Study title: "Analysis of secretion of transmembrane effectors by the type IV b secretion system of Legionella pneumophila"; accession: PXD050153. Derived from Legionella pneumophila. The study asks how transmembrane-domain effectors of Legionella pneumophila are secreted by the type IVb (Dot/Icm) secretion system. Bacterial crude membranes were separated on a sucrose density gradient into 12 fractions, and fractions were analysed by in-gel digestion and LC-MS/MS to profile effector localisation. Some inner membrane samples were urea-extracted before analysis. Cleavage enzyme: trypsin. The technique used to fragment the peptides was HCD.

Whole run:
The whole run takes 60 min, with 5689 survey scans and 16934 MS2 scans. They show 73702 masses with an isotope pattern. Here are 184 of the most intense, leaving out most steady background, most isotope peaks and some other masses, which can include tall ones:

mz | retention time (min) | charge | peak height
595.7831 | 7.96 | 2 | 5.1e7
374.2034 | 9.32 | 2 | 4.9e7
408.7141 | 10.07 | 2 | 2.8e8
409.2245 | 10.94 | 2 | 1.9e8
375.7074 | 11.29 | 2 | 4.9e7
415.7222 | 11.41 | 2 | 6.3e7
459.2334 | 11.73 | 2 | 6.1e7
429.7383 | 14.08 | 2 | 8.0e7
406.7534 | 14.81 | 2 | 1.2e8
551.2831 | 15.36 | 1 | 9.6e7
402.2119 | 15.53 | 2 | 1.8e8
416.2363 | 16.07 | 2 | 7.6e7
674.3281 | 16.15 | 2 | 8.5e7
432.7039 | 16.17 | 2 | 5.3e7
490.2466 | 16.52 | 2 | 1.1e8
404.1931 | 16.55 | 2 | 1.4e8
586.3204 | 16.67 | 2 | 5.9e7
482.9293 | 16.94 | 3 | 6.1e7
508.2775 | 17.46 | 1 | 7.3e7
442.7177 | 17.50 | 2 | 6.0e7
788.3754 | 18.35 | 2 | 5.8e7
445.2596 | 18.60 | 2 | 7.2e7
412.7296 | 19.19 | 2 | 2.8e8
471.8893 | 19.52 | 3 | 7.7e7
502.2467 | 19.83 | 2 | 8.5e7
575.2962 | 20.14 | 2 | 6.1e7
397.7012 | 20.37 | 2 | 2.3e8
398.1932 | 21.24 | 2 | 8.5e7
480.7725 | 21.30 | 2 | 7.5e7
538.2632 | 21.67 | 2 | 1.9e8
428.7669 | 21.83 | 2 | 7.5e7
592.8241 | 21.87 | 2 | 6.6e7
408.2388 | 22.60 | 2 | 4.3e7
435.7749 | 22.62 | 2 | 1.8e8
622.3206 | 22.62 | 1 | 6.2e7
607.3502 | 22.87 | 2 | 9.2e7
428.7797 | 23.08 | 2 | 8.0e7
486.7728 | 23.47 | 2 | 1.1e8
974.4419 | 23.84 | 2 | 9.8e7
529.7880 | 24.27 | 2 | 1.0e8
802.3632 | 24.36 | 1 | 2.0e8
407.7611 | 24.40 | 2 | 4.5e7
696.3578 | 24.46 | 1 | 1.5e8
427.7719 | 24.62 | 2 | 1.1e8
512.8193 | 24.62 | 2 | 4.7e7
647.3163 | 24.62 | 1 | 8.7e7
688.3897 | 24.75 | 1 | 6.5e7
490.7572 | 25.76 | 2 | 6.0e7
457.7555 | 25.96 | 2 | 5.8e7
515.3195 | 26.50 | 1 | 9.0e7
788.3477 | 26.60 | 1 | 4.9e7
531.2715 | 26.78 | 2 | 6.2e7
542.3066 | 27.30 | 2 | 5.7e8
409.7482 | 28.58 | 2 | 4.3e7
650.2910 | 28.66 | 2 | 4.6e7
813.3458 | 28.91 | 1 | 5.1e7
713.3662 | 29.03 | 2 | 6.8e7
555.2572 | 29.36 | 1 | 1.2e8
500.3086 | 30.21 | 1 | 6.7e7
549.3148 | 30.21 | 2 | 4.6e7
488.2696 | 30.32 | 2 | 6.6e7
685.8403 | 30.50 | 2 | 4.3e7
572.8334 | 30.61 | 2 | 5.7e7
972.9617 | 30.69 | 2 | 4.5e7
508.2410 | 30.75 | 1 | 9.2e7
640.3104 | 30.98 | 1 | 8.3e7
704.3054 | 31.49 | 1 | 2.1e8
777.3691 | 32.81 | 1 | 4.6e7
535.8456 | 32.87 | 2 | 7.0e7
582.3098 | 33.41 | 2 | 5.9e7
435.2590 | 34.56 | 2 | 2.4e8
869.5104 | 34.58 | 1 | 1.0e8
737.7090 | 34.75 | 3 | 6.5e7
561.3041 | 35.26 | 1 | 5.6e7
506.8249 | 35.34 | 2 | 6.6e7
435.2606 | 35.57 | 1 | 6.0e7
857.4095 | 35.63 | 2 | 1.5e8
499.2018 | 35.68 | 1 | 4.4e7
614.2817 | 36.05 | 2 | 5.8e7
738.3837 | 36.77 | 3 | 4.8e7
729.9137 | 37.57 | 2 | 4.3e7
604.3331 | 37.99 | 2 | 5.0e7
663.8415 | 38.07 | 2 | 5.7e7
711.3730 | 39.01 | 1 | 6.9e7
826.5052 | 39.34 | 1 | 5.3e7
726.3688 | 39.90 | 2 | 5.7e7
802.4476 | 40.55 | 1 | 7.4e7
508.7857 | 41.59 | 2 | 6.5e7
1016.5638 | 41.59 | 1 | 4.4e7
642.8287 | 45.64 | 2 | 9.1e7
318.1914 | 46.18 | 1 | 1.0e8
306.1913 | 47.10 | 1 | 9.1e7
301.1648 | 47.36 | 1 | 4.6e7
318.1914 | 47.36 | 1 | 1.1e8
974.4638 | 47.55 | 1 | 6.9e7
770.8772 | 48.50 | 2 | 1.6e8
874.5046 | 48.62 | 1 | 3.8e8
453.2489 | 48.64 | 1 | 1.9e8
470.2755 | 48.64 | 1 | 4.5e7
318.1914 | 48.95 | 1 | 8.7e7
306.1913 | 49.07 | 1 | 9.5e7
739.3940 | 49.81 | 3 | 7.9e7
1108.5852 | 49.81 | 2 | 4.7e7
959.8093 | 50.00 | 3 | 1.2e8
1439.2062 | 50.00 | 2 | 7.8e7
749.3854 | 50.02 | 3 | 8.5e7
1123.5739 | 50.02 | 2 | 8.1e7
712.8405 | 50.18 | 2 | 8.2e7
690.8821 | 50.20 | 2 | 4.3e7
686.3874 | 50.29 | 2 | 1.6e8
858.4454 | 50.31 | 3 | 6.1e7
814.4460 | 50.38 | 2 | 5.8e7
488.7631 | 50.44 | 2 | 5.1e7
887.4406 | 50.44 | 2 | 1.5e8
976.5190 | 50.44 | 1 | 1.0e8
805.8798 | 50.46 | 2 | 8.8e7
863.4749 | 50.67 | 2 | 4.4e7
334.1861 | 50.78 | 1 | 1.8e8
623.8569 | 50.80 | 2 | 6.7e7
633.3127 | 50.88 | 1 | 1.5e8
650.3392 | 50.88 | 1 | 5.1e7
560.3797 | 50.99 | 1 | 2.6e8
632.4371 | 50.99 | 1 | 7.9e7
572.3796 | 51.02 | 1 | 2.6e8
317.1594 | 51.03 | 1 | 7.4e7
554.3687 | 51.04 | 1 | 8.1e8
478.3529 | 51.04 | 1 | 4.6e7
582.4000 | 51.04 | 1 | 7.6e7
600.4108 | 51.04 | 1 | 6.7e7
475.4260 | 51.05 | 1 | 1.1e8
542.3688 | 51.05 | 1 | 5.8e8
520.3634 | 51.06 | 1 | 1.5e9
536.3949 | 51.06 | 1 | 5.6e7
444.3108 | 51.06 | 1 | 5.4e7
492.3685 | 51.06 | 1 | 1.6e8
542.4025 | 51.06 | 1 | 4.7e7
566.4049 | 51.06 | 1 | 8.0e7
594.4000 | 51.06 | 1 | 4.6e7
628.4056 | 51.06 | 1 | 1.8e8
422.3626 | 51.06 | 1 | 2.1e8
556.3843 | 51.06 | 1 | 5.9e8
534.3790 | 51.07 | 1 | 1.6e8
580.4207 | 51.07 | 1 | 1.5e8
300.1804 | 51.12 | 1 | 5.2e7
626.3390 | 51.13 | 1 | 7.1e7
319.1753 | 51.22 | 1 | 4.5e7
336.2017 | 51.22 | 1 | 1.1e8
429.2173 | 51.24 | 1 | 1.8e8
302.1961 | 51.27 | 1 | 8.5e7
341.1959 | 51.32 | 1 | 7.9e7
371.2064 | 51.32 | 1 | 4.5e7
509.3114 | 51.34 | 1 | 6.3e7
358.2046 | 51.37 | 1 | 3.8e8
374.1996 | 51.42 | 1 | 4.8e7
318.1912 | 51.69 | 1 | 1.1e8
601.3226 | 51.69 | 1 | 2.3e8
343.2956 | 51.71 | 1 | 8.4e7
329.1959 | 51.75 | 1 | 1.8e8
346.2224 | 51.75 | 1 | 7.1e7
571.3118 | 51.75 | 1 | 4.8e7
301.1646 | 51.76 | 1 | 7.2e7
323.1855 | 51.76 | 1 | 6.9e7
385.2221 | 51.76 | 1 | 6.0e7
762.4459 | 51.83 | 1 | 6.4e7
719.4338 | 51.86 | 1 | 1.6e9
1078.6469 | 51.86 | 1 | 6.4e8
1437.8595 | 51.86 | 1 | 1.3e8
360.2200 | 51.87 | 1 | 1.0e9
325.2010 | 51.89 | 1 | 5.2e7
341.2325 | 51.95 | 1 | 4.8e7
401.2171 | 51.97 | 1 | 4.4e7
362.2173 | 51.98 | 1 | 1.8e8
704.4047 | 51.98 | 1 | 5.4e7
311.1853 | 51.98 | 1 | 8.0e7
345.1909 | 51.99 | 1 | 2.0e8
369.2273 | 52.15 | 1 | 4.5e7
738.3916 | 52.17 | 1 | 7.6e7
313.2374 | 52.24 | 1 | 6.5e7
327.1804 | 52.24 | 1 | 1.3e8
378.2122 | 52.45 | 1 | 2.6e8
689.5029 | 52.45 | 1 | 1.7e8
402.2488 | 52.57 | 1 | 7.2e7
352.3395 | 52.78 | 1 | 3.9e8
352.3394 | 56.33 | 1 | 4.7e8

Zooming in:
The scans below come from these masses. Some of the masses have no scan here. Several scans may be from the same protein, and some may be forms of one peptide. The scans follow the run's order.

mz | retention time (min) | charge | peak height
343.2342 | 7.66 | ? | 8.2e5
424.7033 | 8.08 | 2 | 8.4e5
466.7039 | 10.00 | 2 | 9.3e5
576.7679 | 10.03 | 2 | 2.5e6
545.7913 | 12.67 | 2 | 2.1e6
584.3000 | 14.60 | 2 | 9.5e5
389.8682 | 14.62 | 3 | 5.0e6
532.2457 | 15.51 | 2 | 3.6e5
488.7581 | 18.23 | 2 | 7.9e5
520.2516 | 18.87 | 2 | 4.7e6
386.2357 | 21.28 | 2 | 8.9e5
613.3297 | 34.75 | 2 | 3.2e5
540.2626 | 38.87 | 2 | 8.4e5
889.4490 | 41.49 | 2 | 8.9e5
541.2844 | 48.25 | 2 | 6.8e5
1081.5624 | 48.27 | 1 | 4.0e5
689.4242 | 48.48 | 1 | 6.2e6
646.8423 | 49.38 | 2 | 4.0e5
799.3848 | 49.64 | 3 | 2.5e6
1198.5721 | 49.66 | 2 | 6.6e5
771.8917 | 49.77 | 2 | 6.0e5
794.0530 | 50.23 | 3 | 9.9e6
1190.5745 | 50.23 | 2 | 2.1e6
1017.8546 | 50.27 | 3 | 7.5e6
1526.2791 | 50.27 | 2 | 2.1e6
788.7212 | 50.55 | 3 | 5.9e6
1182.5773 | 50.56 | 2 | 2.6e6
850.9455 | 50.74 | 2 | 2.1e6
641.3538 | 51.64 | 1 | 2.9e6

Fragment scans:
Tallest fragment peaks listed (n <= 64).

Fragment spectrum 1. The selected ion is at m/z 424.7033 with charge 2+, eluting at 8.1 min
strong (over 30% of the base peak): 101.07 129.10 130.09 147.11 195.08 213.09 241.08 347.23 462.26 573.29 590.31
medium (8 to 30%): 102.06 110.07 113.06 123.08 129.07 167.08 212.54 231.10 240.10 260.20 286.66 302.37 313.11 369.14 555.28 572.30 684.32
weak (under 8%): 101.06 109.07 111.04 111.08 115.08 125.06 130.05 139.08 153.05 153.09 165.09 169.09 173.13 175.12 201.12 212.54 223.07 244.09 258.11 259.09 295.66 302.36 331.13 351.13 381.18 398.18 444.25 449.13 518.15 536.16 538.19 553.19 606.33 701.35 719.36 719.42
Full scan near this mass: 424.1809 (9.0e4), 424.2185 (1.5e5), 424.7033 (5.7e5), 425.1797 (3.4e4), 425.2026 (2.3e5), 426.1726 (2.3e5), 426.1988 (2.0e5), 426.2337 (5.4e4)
Likeliest peptide: EEQDSIK (0.99)
Fragment matches: 147.11 (y1), 260.20 (y2), 347.23 (y3), 462.26 (y4), 590.31 (y5), 295.66 (y5²⁺), 719.36 (y6), 259.09 (b2), 129.10 (y1-H2O), 130.09 (y1-NH3), 444.25 (y4-H2O), 572.30 (y5-H2O), 573.29 (y5-NH3), 286.66 (y5-H2O²⁺), 701.35 (y6-H2O), 241.08 (b2-H2O), 369.14 (b3-H2O), 102.06 (a1), 231.10 (a2), 173.13 (internal-SI-CO), 201.12 (internal-SI), 240.10 (internal-EQ-H2O), 244.09 (internal-QD), 258.11 (internal-EQ), 313.11 (internal-QDS-H2O), 331.13 (internal-QDS), 101.07 (Q immonium)

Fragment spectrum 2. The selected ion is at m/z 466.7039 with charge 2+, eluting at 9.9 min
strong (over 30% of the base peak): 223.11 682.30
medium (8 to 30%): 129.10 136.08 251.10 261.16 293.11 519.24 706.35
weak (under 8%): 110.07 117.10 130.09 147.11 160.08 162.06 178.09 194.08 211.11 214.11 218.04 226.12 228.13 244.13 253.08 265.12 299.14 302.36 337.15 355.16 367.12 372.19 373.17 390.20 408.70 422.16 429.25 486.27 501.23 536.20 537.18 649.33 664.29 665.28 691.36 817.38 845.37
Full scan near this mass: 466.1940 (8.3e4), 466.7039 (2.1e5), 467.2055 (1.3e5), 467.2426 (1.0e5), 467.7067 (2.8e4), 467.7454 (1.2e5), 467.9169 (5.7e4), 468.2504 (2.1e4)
Likeliest peptide: SYYEENK (0.99)
Fragment matches: 147.11 (y1), 261.16 (y2), 390.20 (y3), 519.24 (y4), 682.30 (y5), 845.37 (y6), 251.10 (b2), 129.10 (y1-H2O), 130.09 (y1-NH3), 244.13 (y2-NH3), 372.19 (y3-H2O), 373.17 (y3-NH3), 501.23 (y4-H2O), 664.29 (y5-H2O), 665.28 (y5-NH3), 223.11 (a2), 265.12 (internal-YE-CO), 293.11 (internal-YE), 422.16 (internal-YEE), 536.20 (internal-YEEN), 136.08 (Y immonium)

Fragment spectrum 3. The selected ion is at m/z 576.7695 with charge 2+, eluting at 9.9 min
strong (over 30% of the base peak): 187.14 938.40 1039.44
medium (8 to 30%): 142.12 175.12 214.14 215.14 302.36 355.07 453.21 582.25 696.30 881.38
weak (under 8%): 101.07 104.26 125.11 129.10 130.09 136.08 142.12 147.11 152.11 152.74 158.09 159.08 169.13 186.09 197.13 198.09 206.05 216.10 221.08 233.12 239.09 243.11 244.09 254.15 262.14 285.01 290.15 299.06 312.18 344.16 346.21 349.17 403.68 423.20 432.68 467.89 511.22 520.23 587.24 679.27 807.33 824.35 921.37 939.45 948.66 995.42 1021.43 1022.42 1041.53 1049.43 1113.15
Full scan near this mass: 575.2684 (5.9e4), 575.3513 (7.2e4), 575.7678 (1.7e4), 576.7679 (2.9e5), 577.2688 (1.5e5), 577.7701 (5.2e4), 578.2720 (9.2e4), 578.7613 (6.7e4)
Likeliest peptide: ITGGQNEYDR (0.99)
Fragment matches: 175.12 (y1), 290.15 (y2), 453.21 (y3), 582.25 (y4), 696.30 (y5), 824.35 (y6), 881.38 (y7), 938.40 (y8), 1039.44 (y9), 520.23 (y9²⁺), 215.14 (b2), 158.09 (y1-NH3), 679.27 (y5-NH3), 807.33 (y6-NH3), 403.68 (y6-H2O²⁺), 432.68 (y7-NH3²⁺), 921.37 (y8-NH3), 1021.43 (y9-H2O), 1022.42 (y9-NH3), 511.22 (y9-H2O²⁺), 197.13 (b2-H2O), 254.15 (b3-H2O), 187.14 (a2), 159.08 (internal-TG), 186.09 (internal-GQ), 198.09 (internal-TGG-H2O), 216.10 (internal-TGG), 243.11 (internal-QN), 244.09 (internal-NE), 344.16 (internal-TGGQ), 101.07 (Q immonium), 136.08 (Y immonium)

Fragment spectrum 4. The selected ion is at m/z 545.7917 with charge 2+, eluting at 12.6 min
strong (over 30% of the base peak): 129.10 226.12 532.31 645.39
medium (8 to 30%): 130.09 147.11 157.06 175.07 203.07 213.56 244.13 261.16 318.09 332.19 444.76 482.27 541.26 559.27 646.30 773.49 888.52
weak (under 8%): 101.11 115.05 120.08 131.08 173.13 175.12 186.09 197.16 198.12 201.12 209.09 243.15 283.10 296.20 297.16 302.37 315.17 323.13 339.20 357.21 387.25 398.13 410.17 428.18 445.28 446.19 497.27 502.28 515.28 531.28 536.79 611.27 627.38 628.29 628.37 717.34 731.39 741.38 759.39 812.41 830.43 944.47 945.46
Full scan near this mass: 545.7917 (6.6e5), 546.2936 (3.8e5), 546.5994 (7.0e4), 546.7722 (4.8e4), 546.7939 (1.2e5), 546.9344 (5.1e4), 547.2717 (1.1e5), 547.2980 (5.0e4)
Likeliest peptide: SDDKLSIANK (0.99)
Fragment matches: 147.11 (y1), 261.16 (y2), 332.19 (y3), 445.28 (y4), 532.31 (y5), 645.39 (y6), 773.49 (y7), 387.25 (y7²⁺), 888.52 (y8), 444.76 (y8²⁺), 502.28 (y9²⁺), 203.07 (b2), 318.09 (b3), 446.19 (b4), 559.27 (b5), 646.30 (b6), 759.39 (b7), 830.43 (b8), 944.47 (b9), 129.10 (y1-H2O), 130.09 (y1-NH3), 243.15 (y2-H2O), 244.13 (y2-NH3), 315.17 (y3-NH3), 515.28 (y5-NH3), 627.38 (y6-H2O), 628.37 (y6-NH3), 428.18 (b4-H2O), 541.26 (b5-H2O), 628.29 (b6-H2O), 741.38 (b7-H2O), 812.41 (b8-H2O), 175.07 (a2), 531.28 (a5), 731.39 (a7), 536.79 (parent-H2O²⁺), 173.13 (internal-LS-CO), 186.09 (internal-AN), 201.12 (internal-LS), 357.21 (internal-DKL), 101.11 (K immonium)

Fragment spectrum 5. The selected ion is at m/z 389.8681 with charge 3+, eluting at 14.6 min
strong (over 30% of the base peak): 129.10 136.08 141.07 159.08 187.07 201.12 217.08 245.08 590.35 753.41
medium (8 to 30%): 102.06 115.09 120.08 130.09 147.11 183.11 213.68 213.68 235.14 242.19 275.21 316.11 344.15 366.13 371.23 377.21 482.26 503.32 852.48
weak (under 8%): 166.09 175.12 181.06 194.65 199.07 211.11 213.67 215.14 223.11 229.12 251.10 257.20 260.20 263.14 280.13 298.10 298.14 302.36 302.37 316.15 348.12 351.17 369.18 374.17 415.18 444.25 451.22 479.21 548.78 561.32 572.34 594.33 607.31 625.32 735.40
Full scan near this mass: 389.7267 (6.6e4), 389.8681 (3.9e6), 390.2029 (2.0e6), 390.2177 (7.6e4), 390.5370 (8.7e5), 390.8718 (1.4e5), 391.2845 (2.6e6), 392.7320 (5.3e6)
Likeliest peptide: ADEVYSDLKK (0.99)
Fragment matches: 147.11 (y1), 275.21 (y2), 194.65 (y3²⁺), 503.32 (y4), 590.35 (y5), 753.41 (y6), 377.21 (y6²⁺), 852.48 (y7), 548.78 (y9²⁺), 187.07 (b2), 316.11 (b3), 415.18 (b4), 129.10 (y1-H2O), 130.09 (y1-NH3), 257.20 (y2-H2O), 572.34 (y5-H2O), 735.40 (y6-H2O), 482.26 (y8-H2O²⁺), 298.10 (b3-H2O), 159.08 (a2), 201.12 (internal-EV-CO), 211.11 (internal-EV-H2O), 217.08 (internal-DE-CO), 223.11 (internal-YS-CO), 229.12 (internal-EV), 235.14 (internal-VY-CO), 242.19 (internal-LK), 245.08 (internal-DE), 251.10 (internal-YS), 263.14 (internal-VY), 298.14 (internal-SDL-H2O), 316.15 (internal-SDL), 344.15 (internal-DEV), 348.12 (internal-YSD-H2O), 366.13 (internal-YSD), 444.25 (internal-SDLK), 479.21 (internal-EVYS), 102.06 (E immonium), 136.08 (Y immonium)

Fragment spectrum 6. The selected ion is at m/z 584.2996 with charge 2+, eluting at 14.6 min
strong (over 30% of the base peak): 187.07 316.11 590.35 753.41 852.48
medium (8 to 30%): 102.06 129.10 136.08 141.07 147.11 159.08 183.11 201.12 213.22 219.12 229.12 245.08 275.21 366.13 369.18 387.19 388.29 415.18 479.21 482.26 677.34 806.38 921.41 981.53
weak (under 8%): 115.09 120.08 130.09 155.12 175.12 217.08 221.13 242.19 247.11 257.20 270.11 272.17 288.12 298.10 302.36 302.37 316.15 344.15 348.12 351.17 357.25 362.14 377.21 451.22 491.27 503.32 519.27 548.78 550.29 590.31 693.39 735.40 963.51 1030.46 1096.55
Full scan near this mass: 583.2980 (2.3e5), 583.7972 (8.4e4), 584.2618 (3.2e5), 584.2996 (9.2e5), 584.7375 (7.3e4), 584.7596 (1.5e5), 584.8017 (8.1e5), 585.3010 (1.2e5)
Same neutral mass as scan 5, at another charge and at about the same time. Recurring here: that scan's y1, y2, y4, y5, y6, y6²⁺, y7 and y9²⁺.
Likeliest peptide: ADEVYSDLKK (0.99)
Fragment matches: 147.11 (y1), 275.21 (y2), 388.29 (y3), 503.32 (y4), 590.35 (y5), 753.41 (y6), 377.21 (y6²⁺), 852.48 (y7), 981.53 (y8), 491.27 (y8²⁺), 1096.55 (y9), 548.78 (y9²⁺), 187.07 (b2), 316.11 (b3), 415.18 (b4), 129.10 (y1-H2O), 130.09 (y1-NH3), 257.20 (y2-H2O), 735.40 (y6-H2O), 963.51 (y8-H2O), 482.26 (y8-H2O²⁺), 298.10 (b3-H2O), 159.08 (a2), 288.12 (a3), 387.19 (a4), 201.12 (internal-EV-CO), 217.08 (internal-DE-CO), 229.12 (internal-EV), 242.19 (internal-LK), 245.08 (internal-DE), 316.15 (internal-SDL), 344.15 (internal-DEV), 348.12 (internal-YSD-H2O), 366.13 (internal-YSD), 479.21 (internal-EVYS), 102.06 (E immonium), 136.08 (Y immonium)

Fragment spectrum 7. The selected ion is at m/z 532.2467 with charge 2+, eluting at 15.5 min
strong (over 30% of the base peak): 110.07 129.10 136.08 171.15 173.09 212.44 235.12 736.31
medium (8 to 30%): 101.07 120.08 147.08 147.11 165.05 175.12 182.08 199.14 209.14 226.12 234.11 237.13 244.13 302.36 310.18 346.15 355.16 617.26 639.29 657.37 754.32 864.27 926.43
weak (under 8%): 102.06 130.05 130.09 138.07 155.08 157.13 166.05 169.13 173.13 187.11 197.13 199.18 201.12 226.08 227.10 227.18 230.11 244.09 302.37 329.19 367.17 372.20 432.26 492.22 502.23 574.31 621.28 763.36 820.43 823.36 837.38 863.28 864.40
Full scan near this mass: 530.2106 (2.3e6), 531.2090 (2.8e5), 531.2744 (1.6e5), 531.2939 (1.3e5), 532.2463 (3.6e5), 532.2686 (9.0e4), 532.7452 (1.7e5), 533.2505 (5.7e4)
Likeliest peptide: HPEQFDKY (0.99)
Fragment matches: 182.08 (y1), 310.18 (y2), 926.43 (y7), 235.12 (b2), 492.22 (b4), 639.29 (b5), 754.32 (b6), 346.15 (b3-H2O), 621.28 (b5-H2O), 736.31 (b6-H2O), 864.40 (b7-H2O), 355.16 (internal-PEQ), 502.23 (internal-PEQF), 617.26 (internal-PEQFD), 101.07 (Q immonium), 102.06 (E immonium), 110.07 (H immonium), 120.08 (F immonium), 136.08 (Y immonium)

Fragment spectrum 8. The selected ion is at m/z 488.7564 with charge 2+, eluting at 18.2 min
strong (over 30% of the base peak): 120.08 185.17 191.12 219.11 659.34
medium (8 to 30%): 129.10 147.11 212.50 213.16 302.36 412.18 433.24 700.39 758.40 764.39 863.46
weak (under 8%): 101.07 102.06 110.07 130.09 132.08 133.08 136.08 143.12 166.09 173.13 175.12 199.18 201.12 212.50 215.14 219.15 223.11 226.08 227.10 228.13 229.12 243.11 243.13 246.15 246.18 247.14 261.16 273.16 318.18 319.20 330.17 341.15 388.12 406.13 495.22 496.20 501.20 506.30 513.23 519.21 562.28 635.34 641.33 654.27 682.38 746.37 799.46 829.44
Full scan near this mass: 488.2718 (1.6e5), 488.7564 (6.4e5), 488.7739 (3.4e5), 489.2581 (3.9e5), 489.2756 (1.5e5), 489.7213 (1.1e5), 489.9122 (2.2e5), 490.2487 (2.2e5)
Likeliest peptide: FAVPENATK (0.90)
Fragment matches: 147.11 (y1), 319.20 (y3), 433.24 (y4), 562.28 (y5), 659.34 (y6), 330.17 (y6²⁺), 758.40 (y7), 829.44 (y8), 219.11 (b2), 318.18 (b3), 129.10 (y1-H2O), 130.09 (y1-NH3), 641.33 (y6-H2O), 191.12 (a2), 227.10 (internal-PE), 341.15 (internal-PEN), 412.18 (internal-PENA), 513.23 (internal-PENAT), 102.06 (E immonium), 120.08 (F immonium)

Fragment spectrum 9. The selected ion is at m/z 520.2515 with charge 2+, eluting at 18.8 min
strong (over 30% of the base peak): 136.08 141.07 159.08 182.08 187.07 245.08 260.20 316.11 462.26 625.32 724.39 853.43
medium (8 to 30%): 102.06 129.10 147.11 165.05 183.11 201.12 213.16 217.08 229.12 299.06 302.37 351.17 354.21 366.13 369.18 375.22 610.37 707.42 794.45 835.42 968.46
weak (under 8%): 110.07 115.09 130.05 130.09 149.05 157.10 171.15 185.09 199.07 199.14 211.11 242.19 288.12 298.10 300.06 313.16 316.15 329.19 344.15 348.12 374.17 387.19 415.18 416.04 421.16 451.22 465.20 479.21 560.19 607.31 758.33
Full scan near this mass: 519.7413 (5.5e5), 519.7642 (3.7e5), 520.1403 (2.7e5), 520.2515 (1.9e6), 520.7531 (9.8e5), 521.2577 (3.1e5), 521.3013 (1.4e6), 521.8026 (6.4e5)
Relative to scan 5, this peptide measures about 128.09 Da lighter. Recurring here: that scan's b2, b3, b4 and y1. Shifted by that mass, divided by the ion's charge: that scan's y4 to 375.22 (y3 here), y5 to 462.26 (y4 here), y6 to 625.32 (y5 here), y6²⁺ to 313.16 (y5²⁺ here), y7 to 724.39 (y6 here).
Likeliest peptide: ADEVYSDLK (0.99)
Fragment matches: 147.11 (y1), 260.20 (y2), 375.22 (y3), 462.26 (y4), 625.32 (y5), 313.16 (y5²⁺), 724.39 (y6), 853.43 (y7), 968.46 (y8), 187.07 (b2), 316.11 (b3), 415.18 (b4), 129.10 (y1-H2O), 130.09 (y1-NH3), 242.19 (y2-H2O), 607.31 (y5-H2O), 835.42 (y7-H2O), 298.10 (b3-H2O), 159.08 (a2), 288.12 (a3), 387.19 (a4), 201.12 (internal-EV-CO), 211.11 (internal-EV-H2O), 217.08 (internal-DE-CO), 229.12 (internal-EV), 245.08 (internal-DE), 316.15 (internal-SDL), 344.15 (internal-DEV), 348.12 (internal-YSD-H2O), 366.13 (internal-YSD), 465.20 (internal-VYSD), 479.21 (internal-EVYS), 102.06 (E immonium), 136.08 (Y immonium)

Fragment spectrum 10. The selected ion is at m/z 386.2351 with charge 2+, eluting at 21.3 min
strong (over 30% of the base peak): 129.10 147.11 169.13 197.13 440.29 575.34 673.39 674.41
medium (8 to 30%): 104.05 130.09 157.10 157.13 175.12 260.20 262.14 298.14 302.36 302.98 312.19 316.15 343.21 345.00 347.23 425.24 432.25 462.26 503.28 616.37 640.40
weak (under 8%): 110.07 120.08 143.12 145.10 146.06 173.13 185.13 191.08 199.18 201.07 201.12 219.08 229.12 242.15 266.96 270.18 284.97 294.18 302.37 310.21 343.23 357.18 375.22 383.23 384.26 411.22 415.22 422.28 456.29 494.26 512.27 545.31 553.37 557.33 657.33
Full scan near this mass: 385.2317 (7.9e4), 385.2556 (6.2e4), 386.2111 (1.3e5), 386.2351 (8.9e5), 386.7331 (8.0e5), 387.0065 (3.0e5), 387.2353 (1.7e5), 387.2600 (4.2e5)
Likeliest peptide: PVLDSLK (0.99)
Fragment matches: 147.11 (y1), 260.20 (y2), 347.23 (y3), 462.26 (y4), 575.34 (y5), 674.41 (y6), 197.13 (b2), 310.21 (b3), 425.24 (b4), 512.27 (b5), 129.10 (y1-H2O), 130.09 (y1-NH3), 557.33 (y5-H2O), 494.26 (b5-H2O), 169.13 (a2), 173.13 (internal-SL-CO), 201.12 (internal-SL), 229.12 (internal-LD), 298.14 (internal-LDS-H2O), 316.15 (internal-LDS), 415.22 (internal-VLDS)

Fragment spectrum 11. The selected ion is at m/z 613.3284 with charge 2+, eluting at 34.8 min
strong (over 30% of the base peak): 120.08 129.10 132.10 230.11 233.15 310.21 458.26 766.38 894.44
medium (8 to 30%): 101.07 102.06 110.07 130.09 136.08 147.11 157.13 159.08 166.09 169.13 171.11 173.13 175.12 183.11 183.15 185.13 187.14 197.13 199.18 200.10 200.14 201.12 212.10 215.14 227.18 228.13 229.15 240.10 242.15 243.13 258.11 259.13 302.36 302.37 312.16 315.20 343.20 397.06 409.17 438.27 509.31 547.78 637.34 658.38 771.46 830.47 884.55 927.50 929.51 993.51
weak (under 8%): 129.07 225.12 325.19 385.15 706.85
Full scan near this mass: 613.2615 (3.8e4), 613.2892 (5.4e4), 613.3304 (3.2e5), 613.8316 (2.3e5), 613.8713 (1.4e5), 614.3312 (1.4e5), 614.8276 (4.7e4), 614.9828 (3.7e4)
Likeliest peptide: KFM(ox)TLEQVTL (0.99)
Fragment matches: 132.10 (y1), 233.15 (y2), 637.34 (b5), 766.38 (b6), 894.44 (b7), 993.51 (b8), 547.78 (b9²⁺), 215.14 (y2-H2O), 929.51 (b8-CH4SO), 101.07 (Q immonium), 102.06 (E immonium), 120.08 (F immonium)

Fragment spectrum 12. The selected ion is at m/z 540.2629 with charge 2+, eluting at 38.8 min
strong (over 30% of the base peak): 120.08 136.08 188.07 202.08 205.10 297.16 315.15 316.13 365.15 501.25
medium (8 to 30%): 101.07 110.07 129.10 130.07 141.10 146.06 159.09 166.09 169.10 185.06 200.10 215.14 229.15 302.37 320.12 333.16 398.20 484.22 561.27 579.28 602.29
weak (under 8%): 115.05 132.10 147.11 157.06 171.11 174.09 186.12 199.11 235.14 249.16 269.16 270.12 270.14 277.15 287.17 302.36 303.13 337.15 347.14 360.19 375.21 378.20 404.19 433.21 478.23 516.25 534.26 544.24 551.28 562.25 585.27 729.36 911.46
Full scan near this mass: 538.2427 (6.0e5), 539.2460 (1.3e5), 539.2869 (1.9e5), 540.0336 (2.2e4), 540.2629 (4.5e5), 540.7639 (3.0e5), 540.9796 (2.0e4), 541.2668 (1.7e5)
Likeliest peptide: SNYLTPAQW (0.99)
Fragment matches: 205.10 (y1), 333.16 (y2), 404.19 (y3), 501.25 (y4), 602.29 (y5), 202.08 (b2), 365.15 (b3), 478.23 (b4), 579.28 (b5), 315.15 (y2-H2O), 316.13 (y2-NH3), 484.22 (y4-NH3), 585.27 (y5-NH3), 185.06 (b2-NH3), 347.14 (b3-H2O), 561.27 (b5-H2O), 562.25 (b5-NH3), 729.36 (b7-H2O), 174.09 (a2), 337.15 (a3), 551.28 (a5), 141.10 (internal-PA-CO), 169.10 (internal-PA), 171.11 (internal-TP-CO), 199.11 (internal-TP), 200.10 (internal-AQ), 215.14 (internal-LT), 249.16 (internal-YL-CO), 270.14 (internal-TPA), 277.15 (internal-YL), 297.16 (internal-PAQ), 360.19 (internal-YLT-H2O), 378.20 (internal-YLT), 398.20 (internal-TPAQ), 101.07 (Q immonium), 136.08 (Y immonium), 159.09 (W immonium)

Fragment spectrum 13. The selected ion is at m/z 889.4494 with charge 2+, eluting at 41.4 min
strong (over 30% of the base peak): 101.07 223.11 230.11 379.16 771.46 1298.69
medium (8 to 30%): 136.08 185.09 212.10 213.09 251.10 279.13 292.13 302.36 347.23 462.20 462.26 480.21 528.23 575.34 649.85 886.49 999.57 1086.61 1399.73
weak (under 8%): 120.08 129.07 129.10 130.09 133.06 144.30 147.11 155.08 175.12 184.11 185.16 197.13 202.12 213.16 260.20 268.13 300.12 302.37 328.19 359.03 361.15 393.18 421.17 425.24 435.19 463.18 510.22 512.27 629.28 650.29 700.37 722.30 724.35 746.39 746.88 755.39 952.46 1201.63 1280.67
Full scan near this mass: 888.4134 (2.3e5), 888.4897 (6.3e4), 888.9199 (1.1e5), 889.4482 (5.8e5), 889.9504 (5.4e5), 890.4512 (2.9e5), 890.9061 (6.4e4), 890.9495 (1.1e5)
Against scan 10, the neutral mass is about 1006.43 Da heavier. The peaks in common include that scan's y1, y2, y3, y4 and y5.
Likeliest peptide: SYQTPDSLDPVLDSLK (0.99)
Fragment matches: 147.11 (y1), 260.20 (y2), 347.23 (y3), 462.26 (y4), 575.34 (y5), 771.46 (y7), 886.49 (y8), 999.57 (y9), 1086.61 (y10), 1201.63 (y11), 1298.69 (y12), 649.85 (y12²⁺), 1399.73 (y13), 700.37 (y13²⁺), 251.10 (b2), 379.16 (b3), 480.21 (b4), 129.10 (y1-H2O), 130.09 (y1-NH3), 1280.67 (y12-H2O), 755.39 (y14-H2O²⁺), 361.15 (b3-H2O), 462.20 (b4-H2O), 463.18 (b4-NH3), 223.11 (a2), 185.09 (internal-PD-CO), 185.16 (internal-VL-CO), 197.13 (internal-PV), 202.12 (internal-QT-CO), 212.10 (internal-QT-H2O), 213.09 (internal-PD), 213.16 (internal-VL), 230.11 (internal-QT), 292.13 (internal-YQ), 300.12 (internal-PDS), 328.19 (internal-VLD), 393.18 (internal-YQT), 425.24 (internal-LDPV), 512.27 (internal-PVLDS), 528.23 (internal-PDSLD), 101.07 (Q immonium), 136.08 (Y immonium)

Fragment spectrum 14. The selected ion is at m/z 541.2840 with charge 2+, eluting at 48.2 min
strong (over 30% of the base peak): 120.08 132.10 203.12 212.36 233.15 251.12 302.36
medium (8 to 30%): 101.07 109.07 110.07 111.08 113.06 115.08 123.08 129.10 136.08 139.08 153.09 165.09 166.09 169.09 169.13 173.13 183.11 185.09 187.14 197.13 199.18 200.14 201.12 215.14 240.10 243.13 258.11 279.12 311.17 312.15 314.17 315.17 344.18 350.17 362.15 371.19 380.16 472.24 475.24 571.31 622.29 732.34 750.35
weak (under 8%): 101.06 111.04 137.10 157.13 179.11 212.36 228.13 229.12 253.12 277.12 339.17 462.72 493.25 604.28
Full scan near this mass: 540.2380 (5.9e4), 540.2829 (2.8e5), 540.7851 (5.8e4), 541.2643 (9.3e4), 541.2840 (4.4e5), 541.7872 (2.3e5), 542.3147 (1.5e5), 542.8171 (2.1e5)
Against scan 11, this peptide measures about 144.09 Da lighter. Recurring here: that scan's y1 and y2. Shifted by that mass: that scan's b5 to 493.25 (b4 here), b6 to 622.29 (b5 here), b7 to 750.35 (b6 here).
Likeliest peptide: FMTLEQVTL (0.99)
Fragment matches: 132.10 (y1), 233.15 (y2), 279.12 (b2), 380.16 (b3), 493.25 (b4), 622.29 (b5), 750.35 (b6), 215.14 (y2-H2O), 571.31 (y5-H2O), 362.15 (b3-H2O), 475.24 (b4-H2O), 604.28 (b5-H2O), 732.34 (b6-H2O), 251.12 (a2), 344.18 (internal-TLE), 371.19 (internal-LEQ), 472.24 (internal-TLEQ), 101.07 (Q immonium), 120.08 (F immonium)

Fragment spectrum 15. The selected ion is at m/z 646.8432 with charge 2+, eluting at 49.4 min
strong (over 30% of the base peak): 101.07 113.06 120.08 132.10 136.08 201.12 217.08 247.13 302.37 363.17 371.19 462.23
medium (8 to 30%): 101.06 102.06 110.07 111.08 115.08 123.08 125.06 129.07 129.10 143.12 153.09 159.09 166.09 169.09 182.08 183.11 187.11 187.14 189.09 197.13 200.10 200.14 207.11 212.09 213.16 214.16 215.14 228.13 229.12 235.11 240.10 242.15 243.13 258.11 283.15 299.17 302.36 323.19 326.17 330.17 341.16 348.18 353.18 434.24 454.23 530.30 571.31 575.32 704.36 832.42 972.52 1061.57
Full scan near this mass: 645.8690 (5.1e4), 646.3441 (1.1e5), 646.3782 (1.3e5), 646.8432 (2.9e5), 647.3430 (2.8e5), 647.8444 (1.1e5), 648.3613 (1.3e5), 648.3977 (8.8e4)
Likeliest peptide: YAQVLEQLTDL (0.99)
Fragment matches: 132.10 (y1), 247.13 (y2), 348.18 (y3), 235.11 (b2), 363.17 (b3), 462.23 (b4), 575.32 (b5), 704.36 (b6), 832.42 (b7), 229.12 (y2-H2O), 330.17 (y3-H2O), 571.31 (y5-H2O), 207.11 (a2), 434.24 (a4), 299.17 (internal-AQV), 353.18 (internal-LEQ-H2O), 371.19 (internal-LEQ), 101.07 (Q immonium), 102.06 (E immonium), 136.08 (Y immonium)

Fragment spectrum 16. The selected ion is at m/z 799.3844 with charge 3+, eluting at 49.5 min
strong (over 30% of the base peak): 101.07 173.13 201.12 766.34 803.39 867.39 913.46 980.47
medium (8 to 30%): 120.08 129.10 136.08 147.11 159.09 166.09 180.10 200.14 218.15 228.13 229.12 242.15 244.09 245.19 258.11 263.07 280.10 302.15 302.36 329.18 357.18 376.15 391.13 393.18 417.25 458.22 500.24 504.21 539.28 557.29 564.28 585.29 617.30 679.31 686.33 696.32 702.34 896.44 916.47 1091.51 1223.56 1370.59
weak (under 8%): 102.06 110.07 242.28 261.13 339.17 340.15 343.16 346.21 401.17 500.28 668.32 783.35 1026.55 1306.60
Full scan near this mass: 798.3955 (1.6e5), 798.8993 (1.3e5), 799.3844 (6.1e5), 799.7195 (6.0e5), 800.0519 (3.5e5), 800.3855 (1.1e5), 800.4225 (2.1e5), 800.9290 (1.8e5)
Likeliest peptide: SLQEVENIIM(ox)DQLTSDM(ox)AQAK (0.99)
Fragment matches: 147.11 (y1), 218.15 (y2), 346.21 (y3), 417.25 (y4), 564.28 (y5), 679.31 (y6), 766.34 (y7), 867.39 (y8), 980.47 (y9), 1223.56 (y11), 1370.59 (y12), 201.12 (b2), 329.18 (b3), 458.22 (b4), 557.29 (b5), 686.33 (b6), 913.46 (b8), 1026.55 (b9), 129.10 (y1-H2O), 200.14 (y2-H2O), 500.28 (y5-CH4SO), 702.34 (y7-CH4SO), 803.39 (y8-CH4SO), 916.47 (y9-CH4SO), 1091.51 (y10-NH3), 1306.60 (y12-CH4SO), 539.28 (b5-H2O), 668.32 (b6-H2O), 783.35 (b7-NH3), 896.44 (b8-NH3), 173.13 (a2), 228.13 (internal-NI), 229.12 (internal-EV), 242.15 (internal-LQ), 244.09 (internal-EN), 258.11 (internal-QE), 261.13 (internal-IM(ox)), 263.07 (internal-M(ox)D), 339.17 (internal-QEV-H2O), 343.16 (internal-VEN), 357.18 (internal-QEV), 376.15 (internal-IM(ox)D), 391.13 (internal-M(ox)DQ), 504.21 (internal-IM(ox)DQ), 101.07 (Q immonium), 102.06 (E immonium)

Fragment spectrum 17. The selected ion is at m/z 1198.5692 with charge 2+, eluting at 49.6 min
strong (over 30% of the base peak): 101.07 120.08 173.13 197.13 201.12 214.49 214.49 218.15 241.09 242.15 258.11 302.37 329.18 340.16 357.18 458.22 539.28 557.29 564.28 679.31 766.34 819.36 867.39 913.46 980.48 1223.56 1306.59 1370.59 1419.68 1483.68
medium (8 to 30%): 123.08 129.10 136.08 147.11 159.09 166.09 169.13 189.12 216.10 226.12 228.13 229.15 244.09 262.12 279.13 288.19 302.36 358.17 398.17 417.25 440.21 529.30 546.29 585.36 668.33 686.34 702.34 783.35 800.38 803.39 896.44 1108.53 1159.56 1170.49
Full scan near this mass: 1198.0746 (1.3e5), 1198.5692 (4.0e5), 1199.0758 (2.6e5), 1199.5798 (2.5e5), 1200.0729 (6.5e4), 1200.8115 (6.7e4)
Same neutral mass as scan 16, at another charge and at about the same time. Recurring here: that scan's y4, y5, y6, y7, y8, y9, y11 and y12.
Likeliest peptide: SLQEVENIIM(ox)DQLTSDM(ox)AQAK (0.99)
Fragment matches: 147.11 (y1), 218.15 (y2), 417.25 (y4), 564.28 (y5), 679.31 (y6), 766.34 (y7), 867.39 (y8), 980.48 (y9), 1108.53 (y10), 1223.56 (y11), 1370.59 (y12), 1483.68 (y13), 201.12 (b2), 329.18 (b3), 458.22 (b4), 557.29 (b5), 686.34 (b6), 800.38 (b7), 913.46 (b8), 129.10 (y1-H2O), 702.34 (y7-CH4SO), 803.39 (y8-CH4SO), 1159.56 (y11-CH4SO), 1306.59 (y12-CH4SO), 1419.68 (y13-CH4SO), 440.21 (b4-H2O), 539.28 (b5-H2O), 668.33 (b6-H2O), 783.35 (b7-NH3), 896.44 (b8-NH3), 173.13 (a2), 529.30 (a5), 216.10 (internal-EN-CO), 228.13 (internal-NI), 242.15 (internal-LQ), 244.09 (internal-EN), 258.11 (internal-QE), 357.18 (internal-QEV), 101.07 (Q immonium)

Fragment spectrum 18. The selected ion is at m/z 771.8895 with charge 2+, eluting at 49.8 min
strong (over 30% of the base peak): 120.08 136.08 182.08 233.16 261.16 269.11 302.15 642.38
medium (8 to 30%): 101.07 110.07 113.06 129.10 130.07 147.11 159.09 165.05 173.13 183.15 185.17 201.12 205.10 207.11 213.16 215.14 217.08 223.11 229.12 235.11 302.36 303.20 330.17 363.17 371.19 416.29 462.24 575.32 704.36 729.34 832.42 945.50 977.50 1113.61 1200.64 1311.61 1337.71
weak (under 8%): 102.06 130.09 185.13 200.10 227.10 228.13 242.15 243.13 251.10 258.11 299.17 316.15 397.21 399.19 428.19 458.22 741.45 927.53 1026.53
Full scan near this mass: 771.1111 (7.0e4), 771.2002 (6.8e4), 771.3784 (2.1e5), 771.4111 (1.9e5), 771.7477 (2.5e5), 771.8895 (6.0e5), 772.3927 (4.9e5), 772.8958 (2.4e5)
Against scan 15, the neutral mass is about 250.09 Da heavier. The peaks in common include scan 15's b2, b3, b4, b5, b6 and b7.
Likeliest peptide: YAQVLEQLTDLSY (0.99)
Fragment matches: 182.08 (y1), 269.11 (y2), 235.11 (b2), 363.17 (b3), 462.24 (b4), 575.32 (b5), 704.36 (b6), 832.42 (b7), 945.50 (b8), 251.10 (y2-H2O), 207.11 (a2), 299.17 (internal-AQV), 316.15 (internal-DLS), 330.17 (internal-LTD), 371.19 (internal-LEQ), 458.22 (internal-QLTD), 101.07 (Q immonium), 102.06 (E immonium), 136.08 (Y immonium)

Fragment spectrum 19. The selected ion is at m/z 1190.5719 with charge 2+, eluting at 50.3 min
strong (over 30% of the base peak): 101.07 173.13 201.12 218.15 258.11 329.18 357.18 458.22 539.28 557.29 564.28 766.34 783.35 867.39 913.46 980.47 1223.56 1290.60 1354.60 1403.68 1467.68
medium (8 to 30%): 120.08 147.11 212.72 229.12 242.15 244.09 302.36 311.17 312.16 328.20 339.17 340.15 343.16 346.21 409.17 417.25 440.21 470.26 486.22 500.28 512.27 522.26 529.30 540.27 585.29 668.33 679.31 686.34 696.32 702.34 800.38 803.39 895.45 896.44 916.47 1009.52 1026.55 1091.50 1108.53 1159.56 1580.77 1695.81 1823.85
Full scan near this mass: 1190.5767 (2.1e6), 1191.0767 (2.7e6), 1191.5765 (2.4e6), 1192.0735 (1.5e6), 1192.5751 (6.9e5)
Relative to scan 17, the neutral mass is about 15.99 Da lighter. The peaks in common include that scan's y4, y5, y6, y7, y8, y9, y10 and y11. Shifted by that mass: scan 17's y12 to 1354.60, y13 to 1467.68.
Likeliest peptide: SLQEVENIIMDQLTSDM(ox)AQAK (0.99)
Fragment matches: 147.11 (y1), 218.15 (y2), 346.21 (y3), 417.25 (y4), 564.28 (y5), 679.31 (y6), 766.34 (y7), 867.39 (y8), 980.47 (y9), 1108.53 (y10), 1223.56 (y11), 1354.60 (y12), 1467.68 (y13), 1580.77 (y14), 1823.85 (y16), 201.12 (b2), 329.18 (b3), 458.22 (b4), 557.29 (b5), 686.34 (b6), 800.38 (b7), 913.46 (b8), 1026.55 (b9), 328.20 (y3-H2O), 500.28 (y5-CH4SO), 702.34 (y7-CH4SO), 803.39 (y8-CH4SO), 916.47 (y9-CH4SO), 1091.50 (y10-NH3), 1159.56 (y11-CH4SO), 1290.60 (y12-CH4SO), 1403.68 (y13-CH4SO), 311.17 (b3-H2O), 312.16 (b3-NH3), 440.21 (b4-H2O), 539.28 (b5-H2O), 540.27 (b5-NH3), 668.33 (b6-H2O), 783.35 (b7-NH3), 895.45 (b8-H2O), 896.44 (b8-NH3), 1009.52 (b9-NH3), 173.13 (a2), 529.30 (a5), 229.12 (internal-EV), 242.15 (internal-LQ), 244.09 (internal-EN), 258.11 (internal-QE), 339.17 (internal-QEV-H2O), 343.16 (internal-VEN), 357.18 (internal-QEV), 470.26 (internal-LQEV), 486.22 (internal-QEVE), 101.07 (Q immonium)

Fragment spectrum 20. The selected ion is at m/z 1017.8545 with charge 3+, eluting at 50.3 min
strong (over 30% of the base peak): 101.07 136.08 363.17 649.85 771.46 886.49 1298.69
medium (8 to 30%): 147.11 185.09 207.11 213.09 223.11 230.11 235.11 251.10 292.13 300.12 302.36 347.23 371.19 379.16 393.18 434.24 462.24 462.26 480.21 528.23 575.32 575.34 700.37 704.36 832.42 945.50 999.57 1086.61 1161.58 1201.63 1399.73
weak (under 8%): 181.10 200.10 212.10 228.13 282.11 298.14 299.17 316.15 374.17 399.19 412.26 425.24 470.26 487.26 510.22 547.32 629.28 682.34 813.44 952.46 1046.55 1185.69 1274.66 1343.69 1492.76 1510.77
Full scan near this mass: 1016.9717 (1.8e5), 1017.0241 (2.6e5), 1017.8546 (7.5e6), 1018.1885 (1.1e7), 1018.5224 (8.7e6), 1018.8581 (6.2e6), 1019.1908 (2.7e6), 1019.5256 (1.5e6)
Against scan 13, this peptide measures about 1273.66 Da heavier. Recurring here: that scan's y8, y9, y10, y11, y12, y12²⁺, y13 and y13²⁺.
Likeliest peptide: YAQVLEQLTDLSYQTPDSLDPVLDSLK (0.99)
Fragment matches: 147.11 (y1), 347.23 (y3), 462.26 (y4), 575.34 (y5), 771.46 (y7), 886.49 (y8), 999.57 (y9), 1086.61 (y10), 1201.63 (y11), 1298.69 (y12), 649.85 (y12²⁺), 1399.73 (y13), 700.37 (y13²⁺), 235.11 (b2), 363.17 (b3), 462.24 (b4), 575.32 (b5), 704.36 (b6), 832.42 (b7), 945.50 (b8), 1046.55 (b9), 1161.58 (b10), 1274.66 (b11), 1510.77 (y14-NH3), 1343.69 (b12-H2O), 207.11 (a2), 434.24 (a4), 547.32 (a5), 185.09 (internal-PD-CO), 200.10 (internal-AQ), 212.10 (internal-QT-H2O), 213.09 (internal-PD), 223.11 (internal-SY-CO), 228.13 (internal-QV), 230.11 (internal-QT), 251.10 (internal-SY), 282.11 (internal-PDS-H2O), 292.13 (internal-YQ), 298.14 (internal-DLS-H2O), 299.17 (internal-AQV), 300.12 (internal-PDS), 316.15 (internal-DLS), 371.19 (internal-LEQ), 379.16 (internal-SYQ), 393.18 (internal-YQT), 412.26 (internal-AQVL), 425.24 (internal-LDPV), 470.26 (internal-QVLE), 480.21 (internal-SYQT), 528.23 (internal-PDSLD), 101.07 (Q immonium), 136.08 (Y immonium)

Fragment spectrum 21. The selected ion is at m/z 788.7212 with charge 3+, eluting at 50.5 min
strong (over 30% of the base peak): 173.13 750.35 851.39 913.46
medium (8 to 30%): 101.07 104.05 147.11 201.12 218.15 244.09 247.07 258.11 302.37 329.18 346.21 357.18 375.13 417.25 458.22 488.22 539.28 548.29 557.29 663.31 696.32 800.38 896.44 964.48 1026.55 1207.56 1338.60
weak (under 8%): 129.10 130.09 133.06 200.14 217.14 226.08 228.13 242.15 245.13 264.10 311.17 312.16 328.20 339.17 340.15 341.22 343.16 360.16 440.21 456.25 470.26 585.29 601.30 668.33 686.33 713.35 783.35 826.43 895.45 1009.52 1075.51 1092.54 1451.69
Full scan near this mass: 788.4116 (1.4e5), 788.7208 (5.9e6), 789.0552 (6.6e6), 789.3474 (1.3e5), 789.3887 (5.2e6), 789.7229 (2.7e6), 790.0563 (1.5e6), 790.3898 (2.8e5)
Compared with scan 19, the neutral mass is about 15.99 Da lighter. Recurring here: that scan's b6, b7, b8, b9, y1, y2, y3 and y4. Moved by the same mass: that scan's y5 to 548.29, y6 to 663.31, y7 to 750.35, y8 to 851.39, y9 to 964.48.
Likeliest peptide: SLQEVENIIMDQLTSDMAQAK (0.99)
Fragment matches: 147.11 (y1), 218.15 (y2), 346.21 (y3), 417.25 (y4), 548.29 (y5), 663.31 (y6), 750.35 (y7), 851.39 (y8), 964.48 (y9), 1092.54 (y10), 1207.56 (y11), 1338.60 (y12), 1451.69 (y13), 201.12 (b2), 329.18 (b3), 458.22 (b4), 557.29 (b5), 686.33 (b6), 800.38 (b7), 913.46 (b8), 1026.55 (b9), 129.10 (y1-H2O), 130.09 (y1-NH3), 200.14 (y2-H2O), 328.20 (y3-H2O), 1075.51 (y10-NH3), 311.17 (b3-H2O), 312.16 (b3-NH3), 440.21 (b4-H2O), 539.28 (b5-H2O), 668.33 (b6-H2O), 783.35 (b7-NH3), 895.45 (b8-H2O), 896.44 (b8-NH3), 1009.52 (b9-NH3), 173.13 (a2), 217.14 (internal-IM-CO), 226.08 (internal-EN-H2O), 228.13 (internal-NI), 242.15 (internal-LQ), 244.09 (internal-EN), 245.13 (internal-IM), 247.07 (internal-MD), 258.11 (internal-QE), 339.17 (internal-QEV-H2O), 341.22 (internal-NII), 343.16 (internal-VEN), 357.18 (internal-QEV), 360.16 (internal-IMD), 375.13 (internal-MDQ), 456.25 (internal-VENI), 470.26 (internal-LQEV), 488.22 (internal-IMDQ), 101.07 (Q immonium), 104.05 (M immonium)

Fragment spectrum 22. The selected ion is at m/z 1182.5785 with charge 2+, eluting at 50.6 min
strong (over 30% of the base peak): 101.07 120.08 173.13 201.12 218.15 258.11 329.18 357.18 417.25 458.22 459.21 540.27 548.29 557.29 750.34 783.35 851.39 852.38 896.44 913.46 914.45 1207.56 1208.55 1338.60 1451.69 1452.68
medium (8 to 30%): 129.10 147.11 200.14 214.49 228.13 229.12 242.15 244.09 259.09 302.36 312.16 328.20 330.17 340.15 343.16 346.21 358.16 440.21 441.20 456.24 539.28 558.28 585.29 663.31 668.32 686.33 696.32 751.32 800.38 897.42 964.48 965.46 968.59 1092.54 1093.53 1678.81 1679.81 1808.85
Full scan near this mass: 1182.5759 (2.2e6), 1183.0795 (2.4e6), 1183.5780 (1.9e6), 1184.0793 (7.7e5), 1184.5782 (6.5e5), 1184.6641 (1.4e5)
Same neutral mass as scan 21, at another charge and at about the same time. Recurring here: scan 21's y6, y7, y8, y9, y10, y11, y12 and y13.
Likeliest peptide: SLQEVENIIMDQLTSDMAQAK (0.99)
Fragment matches: 147.11 (y1), 218.15 (y2), 346.21 (y3), 417.25 (y4), 548.29 (y5), 663.31 (y6), 750.34 (y7), 851.39 (y8), 964.48 (y9), 1092.54 (y10), 1207.56 (y11), 1338.60 (y12), 1451.69 (y13), 1678.81 (y15), 201.12 (b2), 329.18 (b3), 458.22 (b4), 557.29 (b5), 686.33 (b6), 800.38 (b7), 913.46 (b8), 129.10 (y1-H2O), 200.14 (y2-H2O), 328.20 (y3-H2O), 312.16 (b3-NH3), 440.21 (b4-H2O), 441.20 (b4-NH3), 539.28 (b5-H2O), 540.27 (b5-NH3), 668.32 (b6-H2O), 783.35 (b7-NH3), 896.44 (b8-NH3), 173.13 (a2), 228.13 (internal-NI), 229.12 (internal-EV), 242.15 (internal-LQ), 244.09 (internal-EN), 258.11 (internal-QE), 340.15 (internal-EVE-H2O), 343.16 (internal-VEN), 357.18 (internal-QEV), 358.16 (internal-EVE), 456.24 (internal-VENI), 101.07 (Q immonium), 1452.68 (y13+i), 1679.81 (y15+i)

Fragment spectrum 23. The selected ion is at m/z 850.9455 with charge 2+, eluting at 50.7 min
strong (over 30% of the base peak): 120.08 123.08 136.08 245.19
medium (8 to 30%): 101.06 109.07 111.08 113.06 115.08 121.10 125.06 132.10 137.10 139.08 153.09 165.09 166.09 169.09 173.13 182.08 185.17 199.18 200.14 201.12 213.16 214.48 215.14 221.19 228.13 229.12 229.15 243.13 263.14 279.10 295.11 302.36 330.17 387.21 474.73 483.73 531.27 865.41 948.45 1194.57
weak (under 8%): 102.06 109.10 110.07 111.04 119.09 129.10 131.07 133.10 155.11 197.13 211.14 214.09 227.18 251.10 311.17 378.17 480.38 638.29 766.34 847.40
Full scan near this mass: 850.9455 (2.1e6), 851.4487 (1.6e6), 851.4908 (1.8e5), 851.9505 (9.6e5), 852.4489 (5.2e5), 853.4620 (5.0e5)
Likeliest peptide: FM(ox)TLEQVTLDYVLL (0.99)
Fragment matches: 132.10 (y1), 245.19 (y2), 295.11 (b2), 638.29 (b5), 766.34 (b6), 865.41 (b7), 1194.57 (b10), 227.18 (y2-H2O), 847.40 (b7-H2O), 948.45 (b8-H2O), 330.17 (internal-TLD), 378.17 (internal-DYV), 102.06 (E immonium), 120.08 (F immonium), 136.08 (Y immonium)

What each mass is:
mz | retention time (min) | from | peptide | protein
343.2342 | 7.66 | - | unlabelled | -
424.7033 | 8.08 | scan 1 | EEQDSIK | Periplasmic chaperone PpiD (A0AAN5PJ34)
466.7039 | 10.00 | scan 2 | SYYEENK | Periplasmic chaperone PpiD (A0AAN5PJ34)
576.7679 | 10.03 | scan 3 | ITGGQNEYDR | Periplasmic chaperone PpiD (A0AAN5PJ34)
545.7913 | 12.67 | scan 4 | SDDKLSIANK | Periplasmic chaperone PpiD (A0AAN5PJ34)
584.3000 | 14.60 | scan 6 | ADEVYSDLKK | Periplasmic chaperone PpiD (A0AAN5PJ34)
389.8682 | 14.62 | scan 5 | ADEVYSDLKK | Periplasmic chaperone PpiD (A0AAN5PJ34)
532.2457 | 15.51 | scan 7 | HPEQFDKY | Periplasmic chaperone PpiD (A0AAN5PJ34)
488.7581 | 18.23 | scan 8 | FAVPENATK | Periplasmic chaperone PpiD (A0AAN5PJ34)
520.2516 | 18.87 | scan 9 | ADEVYSDLK | Periplasmic chaperone PpiD (A0AAN5PJ34)
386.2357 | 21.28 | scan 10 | PVLDSLK | Periplasmic chaperone PpiD (A0AAN5PJ34)
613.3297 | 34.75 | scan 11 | KFM(ox)TLEQVTL | Periplasmic chaperone PpiD (A0AAN5PJ34)
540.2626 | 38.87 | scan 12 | SNYLTPAQW | Periplasmic chaperone PpiD (A0AAN5PJ34)
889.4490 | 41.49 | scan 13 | SYQTPDSLDPVLDSLK | Periplasmic chaperone PpiD (A0AAN5PJ34)
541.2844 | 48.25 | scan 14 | FMTLEQVTL | Periplasmic chaperone PpiD (A0AAN5PJ34)
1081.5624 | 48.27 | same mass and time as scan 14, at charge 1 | FMTLEQVTL | Periplasmic chaperone PpiD (A0AAN5PJ34)
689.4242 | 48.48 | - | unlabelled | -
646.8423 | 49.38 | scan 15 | YAQVLEQLTDL | Periplasmic chaperone PpiD (A0AAN5PJ34)
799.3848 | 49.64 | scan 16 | SLQEVENIIM(ox)DQLTSDM(ox)AQAK | Periplasmic chaperone PpiD (A0AAN5PJ34)
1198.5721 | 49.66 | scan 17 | SLQEVENIIM(ox)DQLTSDM(ox)AQAK | Periplasmic chaperone PpiD (A0AAN5PJ34)
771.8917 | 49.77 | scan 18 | YAQVLEQLTDLSY | Periplasmic chaperone PpiD (A0AAN5PJ34)
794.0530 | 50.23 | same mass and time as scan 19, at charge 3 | SLQEVENIIMDQLTSDM(ox)AQAK | Periplasmic chaperone PpiD (A0AAN5PJ34)
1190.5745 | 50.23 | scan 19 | SLQEVENIIMDQLTSDM(ox)AQAK | Periplasmic chaperone PpiD (A0AAN5PJ34)
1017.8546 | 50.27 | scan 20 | YAQVLEQLTDLSYQTPDSLDPVLDSLK | Periplasmic chaperone PpiD (A0AAN5PJ34)
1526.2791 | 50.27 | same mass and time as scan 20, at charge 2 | YAQVLEQLTDLSYQTPDSLDPVLDSLK | Periplasmic chaperone PpiD (A0AAN5PJ34)
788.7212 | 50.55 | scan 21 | SLQEVENIIMDQLTSDMAQAK | Periplasmic chaperone PpiD (A0AAN5PJ34)
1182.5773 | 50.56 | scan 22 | SLQEVENIIMDQLTSDMAQAK | Periplasmic chaperone PpiD (A0AAN5PJ34)
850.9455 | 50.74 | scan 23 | FM(ox)TLEQVTLDYVLL | Periplasmic chaperone PpiD (A0AAN5PJ34)
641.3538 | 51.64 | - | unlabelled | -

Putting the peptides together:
- Scans 1, 2, 3, 4, 5, 6, 7, 8, 9, 10, 11, 12, 13, 14, 15, 16, 17, 18, 19, 20, 21, 22 and 23: 18 peptides of Periplasmic chaperone PpiD (JBJ86_07665, A0AAN5PJ34). These scans cover residues 217-231, 249-264, 271-286, 289-306, 311-320, 326-335 and 371-418 of its 624 residues.